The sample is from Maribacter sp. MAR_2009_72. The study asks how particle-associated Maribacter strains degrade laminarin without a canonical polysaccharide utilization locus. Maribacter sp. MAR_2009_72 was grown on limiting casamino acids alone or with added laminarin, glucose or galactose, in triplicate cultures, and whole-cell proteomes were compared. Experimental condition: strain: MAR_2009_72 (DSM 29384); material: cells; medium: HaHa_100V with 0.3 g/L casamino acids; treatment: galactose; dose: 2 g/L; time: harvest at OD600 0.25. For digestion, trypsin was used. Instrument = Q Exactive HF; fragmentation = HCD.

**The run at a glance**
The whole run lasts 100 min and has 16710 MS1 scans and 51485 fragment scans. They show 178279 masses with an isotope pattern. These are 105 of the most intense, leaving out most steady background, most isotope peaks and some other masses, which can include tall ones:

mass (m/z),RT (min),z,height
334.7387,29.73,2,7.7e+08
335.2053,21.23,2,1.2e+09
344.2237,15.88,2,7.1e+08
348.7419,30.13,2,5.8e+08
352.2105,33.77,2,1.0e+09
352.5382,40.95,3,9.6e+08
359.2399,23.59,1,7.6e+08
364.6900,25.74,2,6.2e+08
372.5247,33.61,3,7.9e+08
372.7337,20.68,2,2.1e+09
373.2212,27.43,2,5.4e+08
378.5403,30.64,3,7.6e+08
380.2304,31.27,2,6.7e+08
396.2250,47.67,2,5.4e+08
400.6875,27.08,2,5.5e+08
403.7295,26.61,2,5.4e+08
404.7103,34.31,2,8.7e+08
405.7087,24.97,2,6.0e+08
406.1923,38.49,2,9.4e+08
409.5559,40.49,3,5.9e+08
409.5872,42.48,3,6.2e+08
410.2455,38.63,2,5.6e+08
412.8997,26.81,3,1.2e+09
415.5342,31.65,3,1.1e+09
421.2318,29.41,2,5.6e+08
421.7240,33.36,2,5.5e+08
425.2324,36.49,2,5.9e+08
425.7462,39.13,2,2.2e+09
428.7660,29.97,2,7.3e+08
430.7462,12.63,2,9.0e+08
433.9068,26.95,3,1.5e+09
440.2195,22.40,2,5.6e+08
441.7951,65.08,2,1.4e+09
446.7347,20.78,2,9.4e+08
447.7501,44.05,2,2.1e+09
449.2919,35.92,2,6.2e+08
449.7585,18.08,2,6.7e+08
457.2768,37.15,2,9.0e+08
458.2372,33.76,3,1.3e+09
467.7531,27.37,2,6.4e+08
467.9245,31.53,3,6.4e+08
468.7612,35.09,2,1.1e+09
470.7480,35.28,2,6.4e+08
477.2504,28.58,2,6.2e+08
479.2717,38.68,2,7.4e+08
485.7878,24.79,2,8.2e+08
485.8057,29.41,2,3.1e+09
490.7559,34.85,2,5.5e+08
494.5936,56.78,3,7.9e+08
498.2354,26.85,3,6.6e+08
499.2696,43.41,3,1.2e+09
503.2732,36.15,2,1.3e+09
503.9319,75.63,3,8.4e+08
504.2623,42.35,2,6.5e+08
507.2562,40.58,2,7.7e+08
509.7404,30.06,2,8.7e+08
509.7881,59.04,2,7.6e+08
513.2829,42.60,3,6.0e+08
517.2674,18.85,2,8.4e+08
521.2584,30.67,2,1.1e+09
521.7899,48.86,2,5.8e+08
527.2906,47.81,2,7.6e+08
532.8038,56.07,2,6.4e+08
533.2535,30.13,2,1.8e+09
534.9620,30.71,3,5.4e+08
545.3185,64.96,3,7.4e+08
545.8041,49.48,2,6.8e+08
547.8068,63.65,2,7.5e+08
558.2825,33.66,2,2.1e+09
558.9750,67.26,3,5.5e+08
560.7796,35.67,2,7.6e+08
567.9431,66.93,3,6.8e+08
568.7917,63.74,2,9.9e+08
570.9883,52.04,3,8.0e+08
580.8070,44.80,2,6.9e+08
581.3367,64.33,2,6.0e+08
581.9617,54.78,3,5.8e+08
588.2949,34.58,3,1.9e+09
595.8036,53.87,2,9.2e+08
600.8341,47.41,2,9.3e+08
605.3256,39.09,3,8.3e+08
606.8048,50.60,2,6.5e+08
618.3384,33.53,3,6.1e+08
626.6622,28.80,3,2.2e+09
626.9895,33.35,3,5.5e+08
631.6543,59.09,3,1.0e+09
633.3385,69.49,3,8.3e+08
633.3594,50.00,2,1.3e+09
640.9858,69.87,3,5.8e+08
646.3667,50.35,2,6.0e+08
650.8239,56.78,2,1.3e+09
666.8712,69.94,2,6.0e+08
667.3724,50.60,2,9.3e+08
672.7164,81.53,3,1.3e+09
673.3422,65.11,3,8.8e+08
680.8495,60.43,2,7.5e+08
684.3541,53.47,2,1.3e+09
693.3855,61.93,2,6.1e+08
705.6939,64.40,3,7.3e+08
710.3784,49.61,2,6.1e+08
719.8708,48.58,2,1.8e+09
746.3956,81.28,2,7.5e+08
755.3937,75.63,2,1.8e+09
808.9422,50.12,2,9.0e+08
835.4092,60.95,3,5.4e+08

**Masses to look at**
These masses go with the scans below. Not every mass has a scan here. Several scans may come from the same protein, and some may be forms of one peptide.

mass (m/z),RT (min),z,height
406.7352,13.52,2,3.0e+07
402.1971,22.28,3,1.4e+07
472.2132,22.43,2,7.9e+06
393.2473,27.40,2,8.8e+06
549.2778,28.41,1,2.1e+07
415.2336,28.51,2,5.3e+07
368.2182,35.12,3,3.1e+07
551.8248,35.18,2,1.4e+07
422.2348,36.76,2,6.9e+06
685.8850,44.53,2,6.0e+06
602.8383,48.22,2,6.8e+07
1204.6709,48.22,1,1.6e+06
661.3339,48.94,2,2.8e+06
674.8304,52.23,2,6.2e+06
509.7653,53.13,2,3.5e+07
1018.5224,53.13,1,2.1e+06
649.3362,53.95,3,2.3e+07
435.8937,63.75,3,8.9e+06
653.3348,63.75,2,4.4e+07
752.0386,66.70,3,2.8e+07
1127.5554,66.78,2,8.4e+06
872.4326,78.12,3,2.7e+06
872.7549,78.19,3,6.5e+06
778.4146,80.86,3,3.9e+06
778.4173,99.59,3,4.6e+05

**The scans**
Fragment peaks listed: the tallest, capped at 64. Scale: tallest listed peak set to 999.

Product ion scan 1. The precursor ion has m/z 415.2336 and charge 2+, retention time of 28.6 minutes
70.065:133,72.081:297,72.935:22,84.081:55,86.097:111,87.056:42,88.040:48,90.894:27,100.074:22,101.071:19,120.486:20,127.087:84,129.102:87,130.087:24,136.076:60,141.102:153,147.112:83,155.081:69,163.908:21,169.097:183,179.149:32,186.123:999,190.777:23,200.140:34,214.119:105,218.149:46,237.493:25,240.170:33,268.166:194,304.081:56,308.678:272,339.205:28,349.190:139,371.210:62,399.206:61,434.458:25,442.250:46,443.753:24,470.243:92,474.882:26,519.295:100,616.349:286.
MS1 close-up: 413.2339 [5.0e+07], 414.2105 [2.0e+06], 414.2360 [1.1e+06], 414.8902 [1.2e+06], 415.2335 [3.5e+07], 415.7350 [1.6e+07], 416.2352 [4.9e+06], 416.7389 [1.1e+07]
Marked peaks:
ion	m/z
y_1	147.11
y_2	218.15
y_3	349.19
y_5	519.30
y_6	616.35
y_6^2	308.68
b_2	214.12
y_1-18	129.10
y_1-17	130.09
y_2-18	200.14
a_1	87.06
a_2	186.12
int. PG-28	127.09
int. PG	155.08
int. PGI	268.17
int. PGIM	399.21
int. PGIMA	470.24
imm P	70.07
imm V	72.08
imm K-17	84.08
imm L/I	86.10
Top candidate: NVPGIMAK (prob. 0.99)
Source protein: D-3-phosphoglycerate dehydrogenase (SAMN05192540_3401, A0A1H4TA86, Maribacter dokdonensis)

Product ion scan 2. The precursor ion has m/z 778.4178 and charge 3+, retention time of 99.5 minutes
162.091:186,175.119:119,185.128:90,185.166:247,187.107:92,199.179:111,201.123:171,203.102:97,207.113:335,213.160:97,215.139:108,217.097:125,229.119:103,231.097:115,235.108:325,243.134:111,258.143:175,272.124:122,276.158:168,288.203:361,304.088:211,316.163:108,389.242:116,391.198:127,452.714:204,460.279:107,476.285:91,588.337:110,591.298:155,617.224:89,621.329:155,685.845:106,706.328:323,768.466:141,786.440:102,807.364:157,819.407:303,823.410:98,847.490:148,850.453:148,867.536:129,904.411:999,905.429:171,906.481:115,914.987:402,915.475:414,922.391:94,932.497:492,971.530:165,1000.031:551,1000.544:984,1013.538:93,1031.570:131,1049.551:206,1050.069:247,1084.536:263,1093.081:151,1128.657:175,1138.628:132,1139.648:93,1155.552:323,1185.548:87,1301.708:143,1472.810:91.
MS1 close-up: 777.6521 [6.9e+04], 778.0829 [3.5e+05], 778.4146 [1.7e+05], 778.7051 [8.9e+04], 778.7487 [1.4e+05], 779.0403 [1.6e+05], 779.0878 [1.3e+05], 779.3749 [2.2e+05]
Marked peaks:
ion	m/z
y_2	276.16
y_3	389.24
y_4	460.28
y_5	588.34
y_10	1128.66
y_15^2	850.45
y_16^2	914.99
y_17^2	971.53
y_18^2	1000.03
y_19^2	1049.55
y_20^2	1093.08
b_2	235.11
b_4	391.20
y_2-18	258.14
y_16-17^2	906.48
b_2-18	217.10
b_3-18	316.16
a_2	207.11
Top candidate: FSVGIEEVDDLKADILQAIEK picked at isotope +1 (prob. 0.99)

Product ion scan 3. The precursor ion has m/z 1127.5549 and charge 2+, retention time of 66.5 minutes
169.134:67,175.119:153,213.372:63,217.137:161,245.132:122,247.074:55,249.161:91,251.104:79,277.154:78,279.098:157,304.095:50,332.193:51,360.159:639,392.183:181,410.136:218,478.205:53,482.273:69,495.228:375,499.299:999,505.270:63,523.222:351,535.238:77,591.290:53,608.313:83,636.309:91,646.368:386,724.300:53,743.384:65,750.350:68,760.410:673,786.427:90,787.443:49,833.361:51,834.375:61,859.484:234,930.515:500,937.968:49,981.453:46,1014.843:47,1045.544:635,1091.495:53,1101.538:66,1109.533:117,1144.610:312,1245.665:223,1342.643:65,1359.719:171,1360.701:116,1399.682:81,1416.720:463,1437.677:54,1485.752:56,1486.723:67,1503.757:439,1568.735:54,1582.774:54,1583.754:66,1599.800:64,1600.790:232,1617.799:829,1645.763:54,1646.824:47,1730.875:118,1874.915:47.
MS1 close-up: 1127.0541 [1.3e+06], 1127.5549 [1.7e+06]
Marked peaks:
ion	m/z
y_1	175.12
y_4	499.30
y_5	646.37
y_6	760.41
y_7	859.48
y_8	930.52
y_9	1045.54
y_10	1144.61
y_11	1245.67
y_13	1416.72
y_14	1503.76
y_15	1617.80
y_16	1730.88
b_2	245.13
b_3	360.16
b_4	523.22
b_5	636.31
b_6	750.35
y_4-17	482.27
y_6-17	743.38
y_14-18	1485.75
y_14-17	1486.72
y_15-18	1599.80
a_2	217.14
a_4	495.23
a_5	608.31
int. MD	247.07
int. YI-28	249.16
int. DY-28	251.10
int. YI	277.15
int. DY	279.10
int. DYI	392.18
int. MDY	410.14
y_15-18 13C	1600.79
Top candidate: IMDYINSGNTVDAVNFPNIR picked at isotope +1 (prob. 0.99)
Source protein: D-3-phosphoglycerate dehydrogenase (SAMN05192540_3401, A0A1H4TA86, Maribacter dokdonensis)

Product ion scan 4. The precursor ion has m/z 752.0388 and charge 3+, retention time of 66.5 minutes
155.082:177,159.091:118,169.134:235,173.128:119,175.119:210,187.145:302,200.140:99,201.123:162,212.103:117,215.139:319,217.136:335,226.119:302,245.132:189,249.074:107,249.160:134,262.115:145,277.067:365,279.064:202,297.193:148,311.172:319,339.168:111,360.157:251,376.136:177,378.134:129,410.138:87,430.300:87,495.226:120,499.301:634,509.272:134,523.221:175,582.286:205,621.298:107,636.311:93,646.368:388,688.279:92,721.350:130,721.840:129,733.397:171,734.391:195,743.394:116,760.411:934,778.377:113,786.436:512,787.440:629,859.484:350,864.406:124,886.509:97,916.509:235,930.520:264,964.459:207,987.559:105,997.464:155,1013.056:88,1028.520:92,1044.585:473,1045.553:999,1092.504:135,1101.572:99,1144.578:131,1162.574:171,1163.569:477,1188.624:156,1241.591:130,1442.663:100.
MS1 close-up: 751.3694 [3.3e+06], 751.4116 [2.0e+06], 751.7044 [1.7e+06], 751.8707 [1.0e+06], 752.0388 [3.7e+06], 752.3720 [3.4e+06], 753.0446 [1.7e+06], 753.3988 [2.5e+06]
Marked peaks:
ion	m/z
y_1	175.12
y_4	499.30
y_5	646.37
y_6	760.41
y_7	859.48
y_8	930.52
y_9	1045.55
b_2	245.13
b_3	360.16
b_4	523.22
b_5	636.31
y_6-17	743.39
y_9-17	1028.52
a_2	217.14
a_4	495.23
int. MDY	410.14
Top candidate: IMDYINSGNTVDAVNFPNIR picked at isotope +1 (prob. 0.95)
Source protein: D-3-phosphoglycerate dehydrogenase (SAMN05192540_3401, A0A1H4TA86, Maribacter dokdonensis)

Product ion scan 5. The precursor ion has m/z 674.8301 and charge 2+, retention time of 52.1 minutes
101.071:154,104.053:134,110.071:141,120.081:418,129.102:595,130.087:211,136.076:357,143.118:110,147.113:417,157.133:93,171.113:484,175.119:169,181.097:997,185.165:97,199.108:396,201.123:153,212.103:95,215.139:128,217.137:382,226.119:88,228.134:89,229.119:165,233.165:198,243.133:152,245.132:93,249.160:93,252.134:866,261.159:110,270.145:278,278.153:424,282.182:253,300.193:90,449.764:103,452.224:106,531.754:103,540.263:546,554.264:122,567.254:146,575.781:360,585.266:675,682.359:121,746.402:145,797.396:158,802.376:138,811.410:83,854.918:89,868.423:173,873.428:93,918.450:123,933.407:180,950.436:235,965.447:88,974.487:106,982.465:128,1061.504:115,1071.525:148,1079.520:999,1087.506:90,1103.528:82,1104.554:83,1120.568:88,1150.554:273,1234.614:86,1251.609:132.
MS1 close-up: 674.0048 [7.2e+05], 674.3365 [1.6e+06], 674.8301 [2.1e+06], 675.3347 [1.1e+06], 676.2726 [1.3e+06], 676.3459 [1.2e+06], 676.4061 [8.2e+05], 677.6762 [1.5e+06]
Marked peaks:
ion	m/z
y_1	147.11
y_2	278.15
y_4	554.26
y_5	682.36
y_7	868.42
y_8	982.47
y_9	1079.52
y_9^2	540.26
y_10	1150.55
y_10^2	575.78
y_11	1251.61
b_2	199.11
b_3	270.15
y_1-18	129.10
y_1-17	130.09
y_8-17	965.45
y_9-18	1061.50
y_9-17^2	531.75
b_2-18	181.10
b_3-18	252.13
a_2	171.11
int. PN	212.10
imm M	104.05
imm F	120.08
Top candidate: PTAPNGEKFEMK (prob. 0.99)

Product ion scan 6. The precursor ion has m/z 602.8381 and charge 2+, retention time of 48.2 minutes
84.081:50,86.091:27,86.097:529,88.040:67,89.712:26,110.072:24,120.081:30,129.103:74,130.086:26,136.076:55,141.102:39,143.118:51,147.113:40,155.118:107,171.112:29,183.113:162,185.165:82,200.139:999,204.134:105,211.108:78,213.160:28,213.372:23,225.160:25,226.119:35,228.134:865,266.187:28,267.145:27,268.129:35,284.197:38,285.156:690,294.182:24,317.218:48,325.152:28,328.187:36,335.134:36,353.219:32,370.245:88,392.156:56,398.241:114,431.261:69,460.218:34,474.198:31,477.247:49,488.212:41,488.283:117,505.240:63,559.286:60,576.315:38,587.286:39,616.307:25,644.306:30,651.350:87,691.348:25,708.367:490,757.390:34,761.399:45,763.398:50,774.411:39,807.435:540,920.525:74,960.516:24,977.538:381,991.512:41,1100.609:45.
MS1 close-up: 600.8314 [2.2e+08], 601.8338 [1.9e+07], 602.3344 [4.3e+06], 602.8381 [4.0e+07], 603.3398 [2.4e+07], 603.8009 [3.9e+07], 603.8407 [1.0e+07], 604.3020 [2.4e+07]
Marked peaks:
ion	m/z
y_1	147.11
y_2	204.13
y_3	317.22
y_4	431.26
y_5	488.28
y_6	651.35
y_7	708.37
y_8	807.44
y_9	920.53
y_10	977.54
b_2	228.13
b_3	285.16
b_4	398.24
b_8	774.41
y_1-18	129.10
y_1-17	130.09
y_10-17	960.52
b_2-17	211.11
b_3-18	267.15
b_3-17	268.13
b_8-17	757.39
a_2	200.14
a_4	370.25
int. LG-28	143.12
int. LG	171.11
int. IV-28	185.17
int. IV	213.16
int. LGI	284.20
int. YGN	335.13
int. GYGN	392.16
imm K-17	84.08
imm L/I	86.10
imm Y	136.08
Top candidate: NLGIVGYGNIGK (prob. 0.99)
Source protein: D-3-phosphoglycerate dehydrogenase (SAMN05192540_3401, A0A1H4TA86, Maribacter dokdonensis)

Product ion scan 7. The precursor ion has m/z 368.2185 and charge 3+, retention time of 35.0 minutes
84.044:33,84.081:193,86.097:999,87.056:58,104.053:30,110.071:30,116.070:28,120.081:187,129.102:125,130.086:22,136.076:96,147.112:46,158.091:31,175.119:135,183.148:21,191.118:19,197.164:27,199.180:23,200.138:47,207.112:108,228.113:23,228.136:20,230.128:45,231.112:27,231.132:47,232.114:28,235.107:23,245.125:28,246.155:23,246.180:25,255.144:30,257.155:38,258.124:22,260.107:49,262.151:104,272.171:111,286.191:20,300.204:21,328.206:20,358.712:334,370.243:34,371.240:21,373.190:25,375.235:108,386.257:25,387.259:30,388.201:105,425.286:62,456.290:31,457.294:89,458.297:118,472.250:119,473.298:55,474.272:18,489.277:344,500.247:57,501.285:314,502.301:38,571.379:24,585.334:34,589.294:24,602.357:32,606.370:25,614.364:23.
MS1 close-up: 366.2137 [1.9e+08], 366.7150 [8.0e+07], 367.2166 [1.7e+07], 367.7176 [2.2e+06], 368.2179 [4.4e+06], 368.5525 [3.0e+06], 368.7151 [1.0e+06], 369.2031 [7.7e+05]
Marked peaks:
ion	m/z
y_1	175.12
y_2	262.15
y_3	375.24
y_4	489.28
y_5	602.36
b_4	388.20
b_5	501.29
b_6	614.36
y_1-17	158.09
y_2-17	245.13
y_4-17	472.25
y_5-17	585.33
b_3-18^2	120.08
int. IN-28	200.14
int. IN	228.14
int. GAM	260.11
int. GAML	373.19
imm K-17	84.08
imm L/I	86.10
imm N	87.06
imm M	104.05
Top candidate: KGAMLINLSR (prob. 0.99)
Source protein: D-3-phosphoglycerate dehydrogenase (SAMN05192540_3401, A0A1H4TA86, Maribacter dokdonensis)

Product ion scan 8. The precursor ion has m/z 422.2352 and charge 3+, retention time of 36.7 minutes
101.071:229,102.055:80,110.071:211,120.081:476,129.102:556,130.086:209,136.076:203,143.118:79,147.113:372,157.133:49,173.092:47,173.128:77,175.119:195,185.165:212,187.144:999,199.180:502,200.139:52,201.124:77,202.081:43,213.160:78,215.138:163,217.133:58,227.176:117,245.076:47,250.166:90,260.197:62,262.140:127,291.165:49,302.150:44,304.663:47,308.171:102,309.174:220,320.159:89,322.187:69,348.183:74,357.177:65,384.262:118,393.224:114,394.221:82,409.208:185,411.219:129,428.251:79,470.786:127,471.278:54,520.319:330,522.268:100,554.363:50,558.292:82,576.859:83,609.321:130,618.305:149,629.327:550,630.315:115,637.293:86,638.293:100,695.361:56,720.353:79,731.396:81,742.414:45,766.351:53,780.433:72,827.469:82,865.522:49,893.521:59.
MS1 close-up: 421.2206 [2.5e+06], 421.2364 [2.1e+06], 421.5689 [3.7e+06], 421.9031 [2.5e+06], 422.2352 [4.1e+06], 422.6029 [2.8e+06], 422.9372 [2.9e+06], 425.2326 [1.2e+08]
Marked peaks:
ion	m/z
y_1	147.11
y_2	262.14
y_3	409.21
y_5	609.32
b_4	428.25
b_7	742.41
y_1-18	129.10
y_1-17	130.09
y_6-17	720.35
b_4-17	411.22
imm Q	101.07
imm E	102.06
imm F	120.08
Top candidate: VKEAVQSIFDK picked at isotope +1 (prob. 0.98)

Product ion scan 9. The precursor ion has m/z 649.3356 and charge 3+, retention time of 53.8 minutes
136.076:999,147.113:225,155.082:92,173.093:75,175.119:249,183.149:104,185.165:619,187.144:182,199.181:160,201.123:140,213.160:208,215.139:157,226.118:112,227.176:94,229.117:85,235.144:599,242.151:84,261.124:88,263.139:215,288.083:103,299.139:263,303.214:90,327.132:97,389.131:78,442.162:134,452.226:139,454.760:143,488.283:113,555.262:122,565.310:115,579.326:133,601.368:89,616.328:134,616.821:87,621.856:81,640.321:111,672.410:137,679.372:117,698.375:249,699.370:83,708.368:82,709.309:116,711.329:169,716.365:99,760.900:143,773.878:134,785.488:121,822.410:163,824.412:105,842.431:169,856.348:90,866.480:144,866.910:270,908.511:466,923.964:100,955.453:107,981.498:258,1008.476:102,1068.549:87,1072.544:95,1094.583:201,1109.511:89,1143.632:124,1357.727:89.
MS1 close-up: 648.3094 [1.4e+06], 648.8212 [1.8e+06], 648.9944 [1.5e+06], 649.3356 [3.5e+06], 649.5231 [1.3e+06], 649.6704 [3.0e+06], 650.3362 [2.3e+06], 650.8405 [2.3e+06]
Marked peaks:
ion	m/z
y_1	147.11
y_5	488.28
y_6	601.37
y_7	672.41
y_8	785.49
y_11	1143.63
y_12^2	621.86
y_13	1357.73
y_13^2	679.37
y_14^2	760.90
y_15^2	842.43
y_16^2	923.96
b_2	263.14
a_2	235.14
int. ALG	242.15
int. YYD	442.16
imm Y	136.08
Top candidate: VYYYDVDDKLALGNAVK (prob. 0.99)
Source protein: D-3-phosphoglycerate dehydrogenase (SAMN05192540_3401, A0A1H4TA86, Maribacter dokdonensis)

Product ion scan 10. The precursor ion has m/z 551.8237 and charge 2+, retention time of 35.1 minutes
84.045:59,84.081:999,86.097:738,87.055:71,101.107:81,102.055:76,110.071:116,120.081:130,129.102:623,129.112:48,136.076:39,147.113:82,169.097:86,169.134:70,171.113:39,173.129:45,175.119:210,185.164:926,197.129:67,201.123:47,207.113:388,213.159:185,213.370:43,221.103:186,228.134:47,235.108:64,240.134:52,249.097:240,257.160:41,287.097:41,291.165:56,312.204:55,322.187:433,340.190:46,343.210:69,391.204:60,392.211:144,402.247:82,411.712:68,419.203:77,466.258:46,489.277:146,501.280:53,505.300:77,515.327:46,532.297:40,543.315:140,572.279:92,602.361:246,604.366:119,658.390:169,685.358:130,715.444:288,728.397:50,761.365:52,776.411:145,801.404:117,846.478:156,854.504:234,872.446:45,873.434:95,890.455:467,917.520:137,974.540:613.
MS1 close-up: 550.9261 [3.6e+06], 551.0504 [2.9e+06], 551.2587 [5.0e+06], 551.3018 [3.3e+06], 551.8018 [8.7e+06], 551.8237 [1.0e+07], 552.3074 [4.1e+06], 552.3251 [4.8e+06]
The same neutral mass as scan 7, in a different charge state and at about the same time. Shared peaks include scan 7's b_5, y_1, y_4 and y_5.
Marked peaks:
ion	m/z
y_1	175.12
y_4	489.28
y_5	602.36
y_6	715.44
y_7	846.48
y_8	917.52
y_9	974.54
b_3	257.16
b_5	501.28
b_2-17	169.10
b_3-17	240.13
a_1	101.11
precursor-17^2	543.32
imm K-17	84.08
imm L/I	86.10
imm N	87.06
imm R	129.11
Top candidate: KGAMLINLSR (prob. 0.99)
Source protein: D-3-phosphoglycerate dehydrogenase (SAMN05192540_3401, A0A1H4TA86, Maribacter dokdonensis)

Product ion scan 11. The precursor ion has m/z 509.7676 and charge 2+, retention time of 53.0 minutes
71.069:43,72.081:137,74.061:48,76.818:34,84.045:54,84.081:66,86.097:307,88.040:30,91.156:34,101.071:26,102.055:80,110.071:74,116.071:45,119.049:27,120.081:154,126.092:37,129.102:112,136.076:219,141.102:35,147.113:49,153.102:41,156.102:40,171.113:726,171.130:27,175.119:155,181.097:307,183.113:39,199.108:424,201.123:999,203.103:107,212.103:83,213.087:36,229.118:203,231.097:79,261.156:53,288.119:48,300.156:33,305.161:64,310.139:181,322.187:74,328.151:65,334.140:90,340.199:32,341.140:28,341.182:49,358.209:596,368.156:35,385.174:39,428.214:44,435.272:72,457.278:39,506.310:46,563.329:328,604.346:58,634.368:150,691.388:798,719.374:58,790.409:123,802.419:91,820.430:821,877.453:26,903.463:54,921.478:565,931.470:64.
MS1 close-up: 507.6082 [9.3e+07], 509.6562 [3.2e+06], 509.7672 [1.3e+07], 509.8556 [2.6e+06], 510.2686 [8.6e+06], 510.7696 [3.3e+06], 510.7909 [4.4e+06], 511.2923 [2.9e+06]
Marked peaks:
ion	m/z
y_1	147.11
y_2	261.16
y_3	358.21
y_4	457.28
y_5	604.35
y_6	719.37
y_7	790.41
b_2	229.12
b_3	300.16
y_1-18	129.10
y_3-18	340.20
y_3-17	341.18
a_1	88.04
a_2	201.12
int. ADF	334.14
imm V	72.08
imm K-17	84.08
imm L/I	86.10
imm F	120.08
Top candidate: DIADFVPNK (prob. 0.90)
Source protein: D-3-phosphoglycerate dehydrogenase (SAMN05192540_3401, A0A1H4TA86, Maribacter dokdonensis)

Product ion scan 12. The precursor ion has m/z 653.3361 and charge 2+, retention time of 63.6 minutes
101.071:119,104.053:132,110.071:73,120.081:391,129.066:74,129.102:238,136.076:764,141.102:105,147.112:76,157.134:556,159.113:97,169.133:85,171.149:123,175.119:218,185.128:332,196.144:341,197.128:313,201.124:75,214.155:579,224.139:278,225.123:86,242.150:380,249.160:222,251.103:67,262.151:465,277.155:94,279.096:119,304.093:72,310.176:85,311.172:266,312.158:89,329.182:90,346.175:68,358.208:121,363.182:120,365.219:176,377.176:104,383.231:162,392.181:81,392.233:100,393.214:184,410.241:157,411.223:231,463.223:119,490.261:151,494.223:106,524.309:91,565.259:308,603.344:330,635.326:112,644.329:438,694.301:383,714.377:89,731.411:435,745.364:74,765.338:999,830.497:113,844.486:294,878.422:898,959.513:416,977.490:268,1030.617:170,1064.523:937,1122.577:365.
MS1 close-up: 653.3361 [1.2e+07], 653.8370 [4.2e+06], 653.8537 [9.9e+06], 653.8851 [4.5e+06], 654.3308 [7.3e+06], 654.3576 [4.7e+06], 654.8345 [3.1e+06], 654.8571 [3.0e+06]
Marked peaks:
ion	m/z
y_1	175.12
y_3	363.18
y_4	494.22
y_5	565.26
y_6	694.30
y_7	765.34
y_8	878.42
y_9	977.49
y_10	1064.52
b_2	242.15
b_3	329.18
b_2-18	224.14
b_2-17	225.12
b_3-18	311.17
b_3-17	312.16
b_4-18	410.24
b_4-17	411.22
b_5-17	524.31
a_1	101.07
a_2	214.16
precursor-18^2	644.33
int. LS	201.12
imm M	104.05
Top candidate: QLSVLAEAMGMR (prob. 0.99)
Source protein: D-3-phosphoglycerate dehydrogenase (SAMN05192540_3401, A0A1H4TA86, Maribacter dokdonensis)
Another precursor seems to contribute: ALYDLQLIDSR [z=2] - b_2 185.13, y_2 262.15, y_3 377.18, y_4 490.26, y_5 603.34, y_7 844.49, y_8 959.51, y_9 1122.58

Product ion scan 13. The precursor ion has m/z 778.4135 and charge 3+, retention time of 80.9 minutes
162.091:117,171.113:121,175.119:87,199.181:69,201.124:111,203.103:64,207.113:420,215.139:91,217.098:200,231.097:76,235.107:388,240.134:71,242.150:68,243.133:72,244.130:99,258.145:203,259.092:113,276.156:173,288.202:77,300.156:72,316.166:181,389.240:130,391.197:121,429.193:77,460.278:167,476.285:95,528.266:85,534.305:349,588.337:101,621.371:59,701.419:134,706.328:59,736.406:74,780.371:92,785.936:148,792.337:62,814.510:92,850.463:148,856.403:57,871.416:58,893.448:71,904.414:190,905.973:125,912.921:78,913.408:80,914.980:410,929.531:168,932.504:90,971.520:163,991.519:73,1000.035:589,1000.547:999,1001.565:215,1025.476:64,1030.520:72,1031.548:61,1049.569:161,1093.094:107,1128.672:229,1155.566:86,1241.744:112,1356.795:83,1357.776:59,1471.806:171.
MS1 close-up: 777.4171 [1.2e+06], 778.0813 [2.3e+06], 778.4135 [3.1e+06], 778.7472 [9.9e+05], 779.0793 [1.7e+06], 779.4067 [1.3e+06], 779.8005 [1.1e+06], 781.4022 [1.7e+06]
Marked peaks:
ion	m/z
y_2	276.16
y_3	389.24
y_4	460.28
y_5	588.34
y_6	701.42
y_7	814.51
y_8	929.53
y_10	1128.67
y_11	1241.74
y_11^2	621.37
y_12	1356.80
y_13	1471.81
y_13^2	736.41
y_14^2	785.94
y_15^2	850.46
y_16^2	914.98
y_17^2	971.52
y_18^2	1000.04
y_19^2	1049.57
y_20^2	1093.09
b_2	235.11
b_4	391.20
y_2-18	258.15
y_16-18^2	905.97
y_18-17^2	991.52
b_2-18	217.10
b_3-18	316.17
a_2	207.11
int. GI	171.11
int. IE-28	215.14
int. EE-28	231.10
int. LQ	242.15
int. IE	243.13
int. SVG	244.13
int. EE	259.09
int. GIE	300.16
Top candidate: FSVGIEEVDDLKADILQAIEK picked at isotope +1 (prob. 0.99)

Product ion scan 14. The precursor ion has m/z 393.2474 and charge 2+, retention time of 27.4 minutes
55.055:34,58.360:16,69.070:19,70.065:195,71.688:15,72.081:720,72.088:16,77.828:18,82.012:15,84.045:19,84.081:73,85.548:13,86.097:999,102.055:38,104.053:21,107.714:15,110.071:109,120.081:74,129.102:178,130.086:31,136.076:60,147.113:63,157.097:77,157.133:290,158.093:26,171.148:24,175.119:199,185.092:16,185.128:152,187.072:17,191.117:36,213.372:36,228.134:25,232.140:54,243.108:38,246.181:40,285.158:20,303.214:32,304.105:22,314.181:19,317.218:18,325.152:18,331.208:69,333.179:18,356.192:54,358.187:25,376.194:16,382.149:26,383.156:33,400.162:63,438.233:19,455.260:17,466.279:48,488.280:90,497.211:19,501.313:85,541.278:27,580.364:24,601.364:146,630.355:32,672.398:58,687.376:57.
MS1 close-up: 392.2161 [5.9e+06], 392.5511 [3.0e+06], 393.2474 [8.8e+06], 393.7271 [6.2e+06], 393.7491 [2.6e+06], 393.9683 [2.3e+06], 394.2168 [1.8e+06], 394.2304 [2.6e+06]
Against scan 9, this peptide measures about 1160.50 Da lighter. Recurring here: scan 9's y_1, y_5, y_6 and y_7.
Marked peaks:
ion	m/z
y_1	147.11
y_2	246.18
y_3	317.22
y_5	488.28
y_6	601.36
y_7	672.40
b_2	185.13
y_1-18	129.10
y_1-17	130.09
a_2	157.13
int. GNA	243.11
int. ALGN	356.19
imm V	72.08
imm K-17	84.08
imm L/I	86.10
Top candidate: LALGNAVK (prob. 0.99)
Source protein: D-3-phosphoglycerate dehydrogenase (SAMN05192540_3401, A0A1H4TA86, Maribacter dokdonensis)

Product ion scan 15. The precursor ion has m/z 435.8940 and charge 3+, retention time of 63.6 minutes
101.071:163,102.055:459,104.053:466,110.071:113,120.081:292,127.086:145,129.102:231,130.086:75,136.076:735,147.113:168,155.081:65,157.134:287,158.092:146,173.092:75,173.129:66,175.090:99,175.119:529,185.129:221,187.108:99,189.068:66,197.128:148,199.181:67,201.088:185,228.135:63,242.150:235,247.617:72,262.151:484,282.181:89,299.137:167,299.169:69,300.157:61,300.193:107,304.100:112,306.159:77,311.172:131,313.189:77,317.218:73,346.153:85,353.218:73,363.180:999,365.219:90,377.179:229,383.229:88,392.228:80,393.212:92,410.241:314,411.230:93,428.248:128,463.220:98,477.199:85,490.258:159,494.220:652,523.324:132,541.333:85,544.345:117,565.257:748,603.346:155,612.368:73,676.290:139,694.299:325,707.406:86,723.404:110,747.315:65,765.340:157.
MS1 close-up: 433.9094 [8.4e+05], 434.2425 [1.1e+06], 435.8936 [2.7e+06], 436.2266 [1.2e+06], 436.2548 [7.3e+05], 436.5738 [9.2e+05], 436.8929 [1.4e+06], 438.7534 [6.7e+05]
The same neutral mass as scan 12, in a different charge state and at about the same time. Recurring here: scan 12's b_2, y_1, y_3, y_4, y_5, y_6 and y_7.
Marked peaks:
ion	m/z
y_1	175.12
y_2	306.16
y_3	363.18
y_4	494.22
y_4^2	247.62
y_5	565.26
y_6	694.30
y_7	765.34
b_2	242.15
b_4	428.25
b_5	541.33
b_6	612.37
y_1-17	158.09
y_3-17	346.15
y_6-18	676.29
b_3-18	311.17
b_4-18	410.24
b_5-18	523.32
b_7-18	723.40
a_1	101.07
int. AE-28	173.09
int. SV	187.11
int. MG	189.07
int. AE	201.09
int. LSV-18	282.18
int. LSV	300.19
imm E	102.06
imm M	104.05
Top candidate: QLSVLAEAMGMR (prob. 0.99)
Source protein: D-3-phosphoglycerate dehydrogenase (SAMN05192540_3401, A0A1H4TA86, Maribacter dokdonensis)
Another precursor seems to contribute: ALYDLQLIDSR [z=3] - b_2 185.13, y_2 262.15, y_3 377.18, b_4 463.22, y_4 490.26, y_5 603.35

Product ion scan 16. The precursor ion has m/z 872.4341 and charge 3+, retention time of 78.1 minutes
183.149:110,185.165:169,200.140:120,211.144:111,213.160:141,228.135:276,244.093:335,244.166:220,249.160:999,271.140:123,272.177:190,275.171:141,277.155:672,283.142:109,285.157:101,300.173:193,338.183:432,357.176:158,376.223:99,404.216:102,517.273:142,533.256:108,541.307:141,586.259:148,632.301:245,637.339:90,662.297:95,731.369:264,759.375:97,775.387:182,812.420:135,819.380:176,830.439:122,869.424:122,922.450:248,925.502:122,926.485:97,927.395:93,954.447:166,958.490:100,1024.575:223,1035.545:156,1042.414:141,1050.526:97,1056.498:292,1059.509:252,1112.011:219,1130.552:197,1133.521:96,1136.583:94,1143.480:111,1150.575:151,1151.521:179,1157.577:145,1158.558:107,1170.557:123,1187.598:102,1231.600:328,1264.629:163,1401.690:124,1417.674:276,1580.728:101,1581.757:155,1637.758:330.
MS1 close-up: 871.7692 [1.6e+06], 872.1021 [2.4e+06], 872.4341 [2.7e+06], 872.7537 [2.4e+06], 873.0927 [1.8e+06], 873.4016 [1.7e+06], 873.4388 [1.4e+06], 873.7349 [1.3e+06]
Marked peaks:
ion	m/z
y_3	275.17
y_4	404.22
y_5	533.26
y_6	662.30
y_7	775.39
y_8	922.45
y_9	1059.51
y_10	1130.55
y_11	1231.60
y_12	1417.67
y_13	1580.73
y_14	1637.76
y_14^2	819.38
y_17^2	954.45
y_19^2	1056.50
b_2	277.16
b_3	376.22
y_2-18	200.14
y_20-17^2	1112.01
a_2	249.16
int. IV-28	185.17
int. IV	213.16
int. VQ	228.14
int. GNV	271.14
int. VQG	285.16
Top candidate: YIVQGFGNVGYWTAHFLEEEGAK (prob. 0.90)

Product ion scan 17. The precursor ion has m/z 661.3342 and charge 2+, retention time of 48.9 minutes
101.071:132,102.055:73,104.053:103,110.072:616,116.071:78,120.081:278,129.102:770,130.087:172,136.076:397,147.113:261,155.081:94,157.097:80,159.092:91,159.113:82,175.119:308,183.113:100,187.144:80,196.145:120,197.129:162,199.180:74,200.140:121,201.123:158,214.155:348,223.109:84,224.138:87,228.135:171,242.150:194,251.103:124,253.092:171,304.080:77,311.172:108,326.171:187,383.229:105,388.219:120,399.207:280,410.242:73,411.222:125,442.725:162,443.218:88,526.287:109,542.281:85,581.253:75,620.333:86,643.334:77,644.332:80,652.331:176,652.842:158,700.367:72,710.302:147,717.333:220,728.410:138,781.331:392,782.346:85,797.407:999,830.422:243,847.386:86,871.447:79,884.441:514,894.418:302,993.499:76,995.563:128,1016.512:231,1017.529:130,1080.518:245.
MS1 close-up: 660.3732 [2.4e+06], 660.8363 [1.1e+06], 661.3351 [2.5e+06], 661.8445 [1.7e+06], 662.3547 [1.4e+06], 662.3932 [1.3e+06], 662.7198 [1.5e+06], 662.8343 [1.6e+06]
Against scan 15, this peptide measures about 15.99 Da heavier. Recurring here: scan 15's b_2 and y_1. Moved by the same mass: that scan's y_5 to 581.25, y_6 to 710.30, y_7 to 781.33.
Marked peaks:
ion	m/z
y_1	175.12
y_5	581.25
y_6	710.30
y_7	781.33
y_8	894.42
y_9	993.50
y_10	1080.52
b_2	242.15
b_10	1016.51
y_7-64	717.33
y_8-64	830.42
b_2-18	224.14
b_3-18	311.17
b_4-18	410.24
b_4-17	411.22
a_1	101.07
a_2	214.16
precursor-18^2	652.33
imm E	102.06
imm M	104.05
Top candidate: QLSVLAEAM[Oxidation]GMR (prob. 0.60) / QLSVLAEAMGM[Oxidation]R (prob. 0.40)
The doubt is over which residue is modified.
Source protein: D-3-phosphoglycerate dehydrogenase (SAMN05192540_3401, A0A1H4TA86, Maribacter dokdonensis)

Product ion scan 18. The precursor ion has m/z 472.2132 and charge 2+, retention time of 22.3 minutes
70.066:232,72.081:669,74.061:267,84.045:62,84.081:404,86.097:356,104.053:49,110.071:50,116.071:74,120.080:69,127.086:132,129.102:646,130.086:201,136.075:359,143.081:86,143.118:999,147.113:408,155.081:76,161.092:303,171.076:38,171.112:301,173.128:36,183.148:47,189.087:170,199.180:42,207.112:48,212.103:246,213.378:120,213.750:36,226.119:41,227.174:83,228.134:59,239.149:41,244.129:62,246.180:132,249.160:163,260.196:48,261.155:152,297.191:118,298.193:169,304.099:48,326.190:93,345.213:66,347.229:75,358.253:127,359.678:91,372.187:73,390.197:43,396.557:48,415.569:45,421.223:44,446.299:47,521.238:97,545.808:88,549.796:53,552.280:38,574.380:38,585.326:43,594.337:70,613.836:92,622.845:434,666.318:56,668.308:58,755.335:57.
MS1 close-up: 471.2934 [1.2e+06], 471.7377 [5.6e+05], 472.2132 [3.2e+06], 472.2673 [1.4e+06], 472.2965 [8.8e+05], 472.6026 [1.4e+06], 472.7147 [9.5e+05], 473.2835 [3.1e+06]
Marked peaks:
ion	m/z
y_1	147.11
y_2	261.16
y_3	390.20
y_4	521.24
y_5	668.31
y_6	755.34
b_2	189.09
y_1-18	129.10
y_1-17	130.09
y_2-17	244.13
y_3-18	372.19
b_2-18	171.08
a_1	74.06
a_2	161.09
imm E-18	84.05
imm K-17	84.08
imm M	104.05
imm F	120.08
Top candidate: TSSFMENK (prob. 0.99)

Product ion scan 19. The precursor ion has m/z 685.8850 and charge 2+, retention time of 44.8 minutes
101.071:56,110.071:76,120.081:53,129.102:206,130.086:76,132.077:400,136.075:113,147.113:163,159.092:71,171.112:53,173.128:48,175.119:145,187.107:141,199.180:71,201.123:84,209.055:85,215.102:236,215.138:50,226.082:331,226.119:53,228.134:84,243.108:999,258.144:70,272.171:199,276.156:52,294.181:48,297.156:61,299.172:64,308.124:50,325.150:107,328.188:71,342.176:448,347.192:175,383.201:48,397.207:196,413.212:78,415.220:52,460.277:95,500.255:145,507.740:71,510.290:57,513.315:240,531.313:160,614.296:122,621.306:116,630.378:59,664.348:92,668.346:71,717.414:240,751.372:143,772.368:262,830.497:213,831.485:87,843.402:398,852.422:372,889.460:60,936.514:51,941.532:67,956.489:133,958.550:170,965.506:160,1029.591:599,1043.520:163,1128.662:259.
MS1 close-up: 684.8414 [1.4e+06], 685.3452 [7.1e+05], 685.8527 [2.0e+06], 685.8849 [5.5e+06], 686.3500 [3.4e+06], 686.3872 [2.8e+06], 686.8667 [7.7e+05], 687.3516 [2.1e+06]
Marked peaks:
ion	m/z
y_1	147.11
y_2	276.16
y_3	347.19
y_4	460.28
y_5	531.31
y_6	630.38
y_7	717.41
y_8	830.50
y_9	958.55
y_10	1029.59
y_11	1128.66
b_2	243.11
b_3	342.18
b_4	413.21
y_1-18	129.10
y_1-17	130.09
y_2-18	258.14
y_9-17	941.53
b_2-17	226.08
b_3-17	325.15
int. VA	171.11
int. LS-28	173.13
int. SV	187.11
int. LS	201.12
int. QV	228.13
int. QVA	299.17
imm Q	101.07
Top candidate: NQVAQLSVAIAEK (prob. 0.99)
Another precursor seems to contribute: DVISIASANPNNR [z=2] - y_1 175.12, b_2 215.10, b_3 328.19, b_4 415.22, y_4 500.26, y_5 614.30, y_7 772.37, y_8 843.40, y_9 956.49, y_10 1043.52

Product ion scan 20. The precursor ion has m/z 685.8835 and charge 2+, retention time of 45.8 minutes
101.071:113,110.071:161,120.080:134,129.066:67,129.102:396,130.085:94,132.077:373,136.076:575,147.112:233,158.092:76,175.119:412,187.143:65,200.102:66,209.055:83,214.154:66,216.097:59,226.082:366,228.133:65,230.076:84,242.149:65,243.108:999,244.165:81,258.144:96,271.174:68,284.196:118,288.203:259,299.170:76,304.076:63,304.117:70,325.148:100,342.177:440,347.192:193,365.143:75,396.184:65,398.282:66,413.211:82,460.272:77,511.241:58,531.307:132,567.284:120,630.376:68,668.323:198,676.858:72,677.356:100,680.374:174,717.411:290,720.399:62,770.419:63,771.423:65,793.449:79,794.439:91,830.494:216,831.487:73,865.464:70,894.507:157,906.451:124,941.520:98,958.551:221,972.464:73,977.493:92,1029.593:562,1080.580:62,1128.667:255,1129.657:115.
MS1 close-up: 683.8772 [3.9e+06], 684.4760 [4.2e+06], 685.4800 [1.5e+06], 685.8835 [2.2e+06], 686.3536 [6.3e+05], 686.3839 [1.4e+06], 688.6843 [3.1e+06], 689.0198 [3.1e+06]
The same precursor as scan 19. Recurring here: scan 19's y_4, y_5, y_6, y_7, y_8, y_9, y_10 and y_11.
Marked peaks:
ion	m/z
y_1	147.11
y_3	347.19
y_4	460.27
y_5	531.31
y_6	630.38
y_7	717.41
y_8	830.49
y_9	958.55
y_10	1029.59
y_11	1128.67
b_2	243.11
b_3	342.18
b_4	413.21
y_1-18	129.10
y_1-17	130.09
y_2-18	258.14
y_9-17	941.52
b_2-17	226.08
b_3-17	325.15
b_4-17	396.18
int. AQ	200.10
int. QL-28	214.15
int. QV	228.13
int. QL	242.15
int. VAI	284.20
int. QVA	299.17
imm Q	101.07
Top candidate: NQVAQLSVAIAEK (prob. 0.99)
Another precursor seems to contribute: AGYGQTILTGYAR [z=2] - b_2 129.07, y_1 175.12, y_5 567.28, y_6 680.37, y_7 793.45, y_8 894.51

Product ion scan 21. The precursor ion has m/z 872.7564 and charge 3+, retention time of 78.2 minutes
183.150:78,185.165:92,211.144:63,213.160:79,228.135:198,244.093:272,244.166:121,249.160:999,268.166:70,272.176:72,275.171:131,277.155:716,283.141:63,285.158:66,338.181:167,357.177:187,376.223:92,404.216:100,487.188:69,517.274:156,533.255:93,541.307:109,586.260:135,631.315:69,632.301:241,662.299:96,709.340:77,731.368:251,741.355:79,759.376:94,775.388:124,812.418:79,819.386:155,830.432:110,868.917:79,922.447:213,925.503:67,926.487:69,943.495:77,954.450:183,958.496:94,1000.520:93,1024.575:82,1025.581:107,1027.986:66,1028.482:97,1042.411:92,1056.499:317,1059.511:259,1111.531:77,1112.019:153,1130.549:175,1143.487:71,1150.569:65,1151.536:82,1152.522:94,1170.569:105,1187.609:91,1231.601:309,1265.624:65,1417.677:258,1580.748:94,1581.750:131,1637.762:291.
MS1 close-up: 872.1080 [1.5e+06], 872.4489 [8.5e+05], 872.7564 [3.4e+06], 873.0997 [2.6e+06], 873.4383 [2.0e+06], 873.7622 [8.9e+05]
Marked peaks:
ion	m/z
y_3	275.17
y_4	404.22
y_5	533.26
y_6	662.30
y_7	775.39
y_8	922.45
y_9	1059.51
y_10	1130.55
y_11	1231.60
y_12	1417.68
y_12^2	709.34
y_13	1580.75
y_14	1637.76
y_14^2	819.39
y_15^2	868.92
y_17^2	954.45
y_18^2	1027.99
y_19^2	1056.50
b_2	277.16
b_3	376.22
y_20-18^2	1111.53
y_20-17^2	1112.02
a_2	249.16
int. IV-28	185.17
int. IV	213.16
int. VQ	228.14
int. VQG	285.16
y_18^2 13C	1028.48
y_13 13C	1581.75
Top candidate: YIVQGFGNVGYWTAHFLEEEGAK picked at isotope +1 (prob. 0.95)

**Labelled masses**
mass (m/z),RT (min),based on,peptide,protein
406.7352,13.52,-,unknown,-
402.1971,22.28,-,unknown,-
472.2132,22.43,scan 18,TSSFMENK,-
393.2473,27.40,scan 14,LALGNAVK,D-3-phosphoglycerate dehydrogenase (A0A1H4TA86)
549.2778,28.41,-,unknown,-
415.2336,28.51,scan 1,NVPGIMAK,D-3-phosphoglycerate dehydrogenase (A0A1H4TA86)
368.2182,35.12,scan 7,KGAMLINLSR,D-3-phosphoglycerate dehydrogenase (A0A1H4TA86)
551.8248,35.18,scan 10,KGAMLINLSR,D-3-phosphoglycerate dehydrogenase (A0A1H4TA86)
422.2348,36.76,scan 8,VKEAVQSIFDK picked at isotope +1,-
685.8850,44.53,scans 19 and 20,NQVAQLSVAIAEK,-
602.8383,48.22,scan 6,NLGIVGYGNIGK,D-3-phosphoglycerate dehydrogenase (A0A1H4TA86)
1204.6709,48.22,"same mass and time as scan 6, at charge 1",NLGIVGYGNIGK,D-3-phosphoglycerate dehydrogenase (A0A1H4TA86)
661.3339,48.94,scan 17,QLSVLAEAM[Oxidation]GMR (site uncertain),D-3-phosphoglycerate dehydrogenase (A0A1H4TA86)
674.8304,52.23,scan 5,PTAPNGEKFEMK,-
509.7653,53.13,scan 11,DIADFVPNK,D-3-phosphoglycerate dehydrogenase (A0A1H4TA86)
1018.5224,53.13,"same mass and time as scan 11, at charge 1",DIADFVPNK,D-3-phosphoglycerate dehydrogenase (A0A1H4TA86)
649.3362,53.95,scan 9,VYYYDVDDKLALGNAVK,D-3-phosphoglycerate dehydrogenase (A0A1H4TA86)
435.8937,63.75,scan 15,QLSVLAEAMGMR,D-3-phosphoglycerate dehydrogenase (A0A1H4TA86)
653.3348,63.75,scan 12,QLSVLAEAMGMR,D-3-phosphoglycerate dehydrogenase (A0A1H4TA86)
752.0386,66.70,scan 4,IMDYINSGNTVDAVNFPNIR picked at isotope +1,D-3-phosphoglycerate dehydrogenase (A0A1H4TA86)
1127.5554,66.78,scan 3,IMDYINSGNTVDAVNFPNIR picked at isotope +1,D-3-phosphoglycerate dehydrogenase (A0A1H4TA86)
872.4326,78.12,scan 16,YIVQGFGNVGYWTAHFLEEEGAK,-
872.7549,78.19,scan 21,YIVQGFGNVGYWTAHFLEEEGAK picked at isotope +1,-
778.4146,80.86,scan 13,FSVGIEEVDDLKADILQAIEK picked at isotope +1,-
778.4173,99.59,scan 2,FSVGIEEVDDLKADILQAIEK picked at isotope +1,-

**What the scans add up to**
- Scans 1, 3, 4, 6, 7, 9, 10, 11, 12, 14, 15 and 17: 8 peptides of D-3-phosphoglycerate dehydrogenase (SAMN05192540_3401, A0A1H4TA86, Maribacter dokdonensis). These scans cover residues 376-416, 454-463, 525-553 and 569-576 of its 631 residues.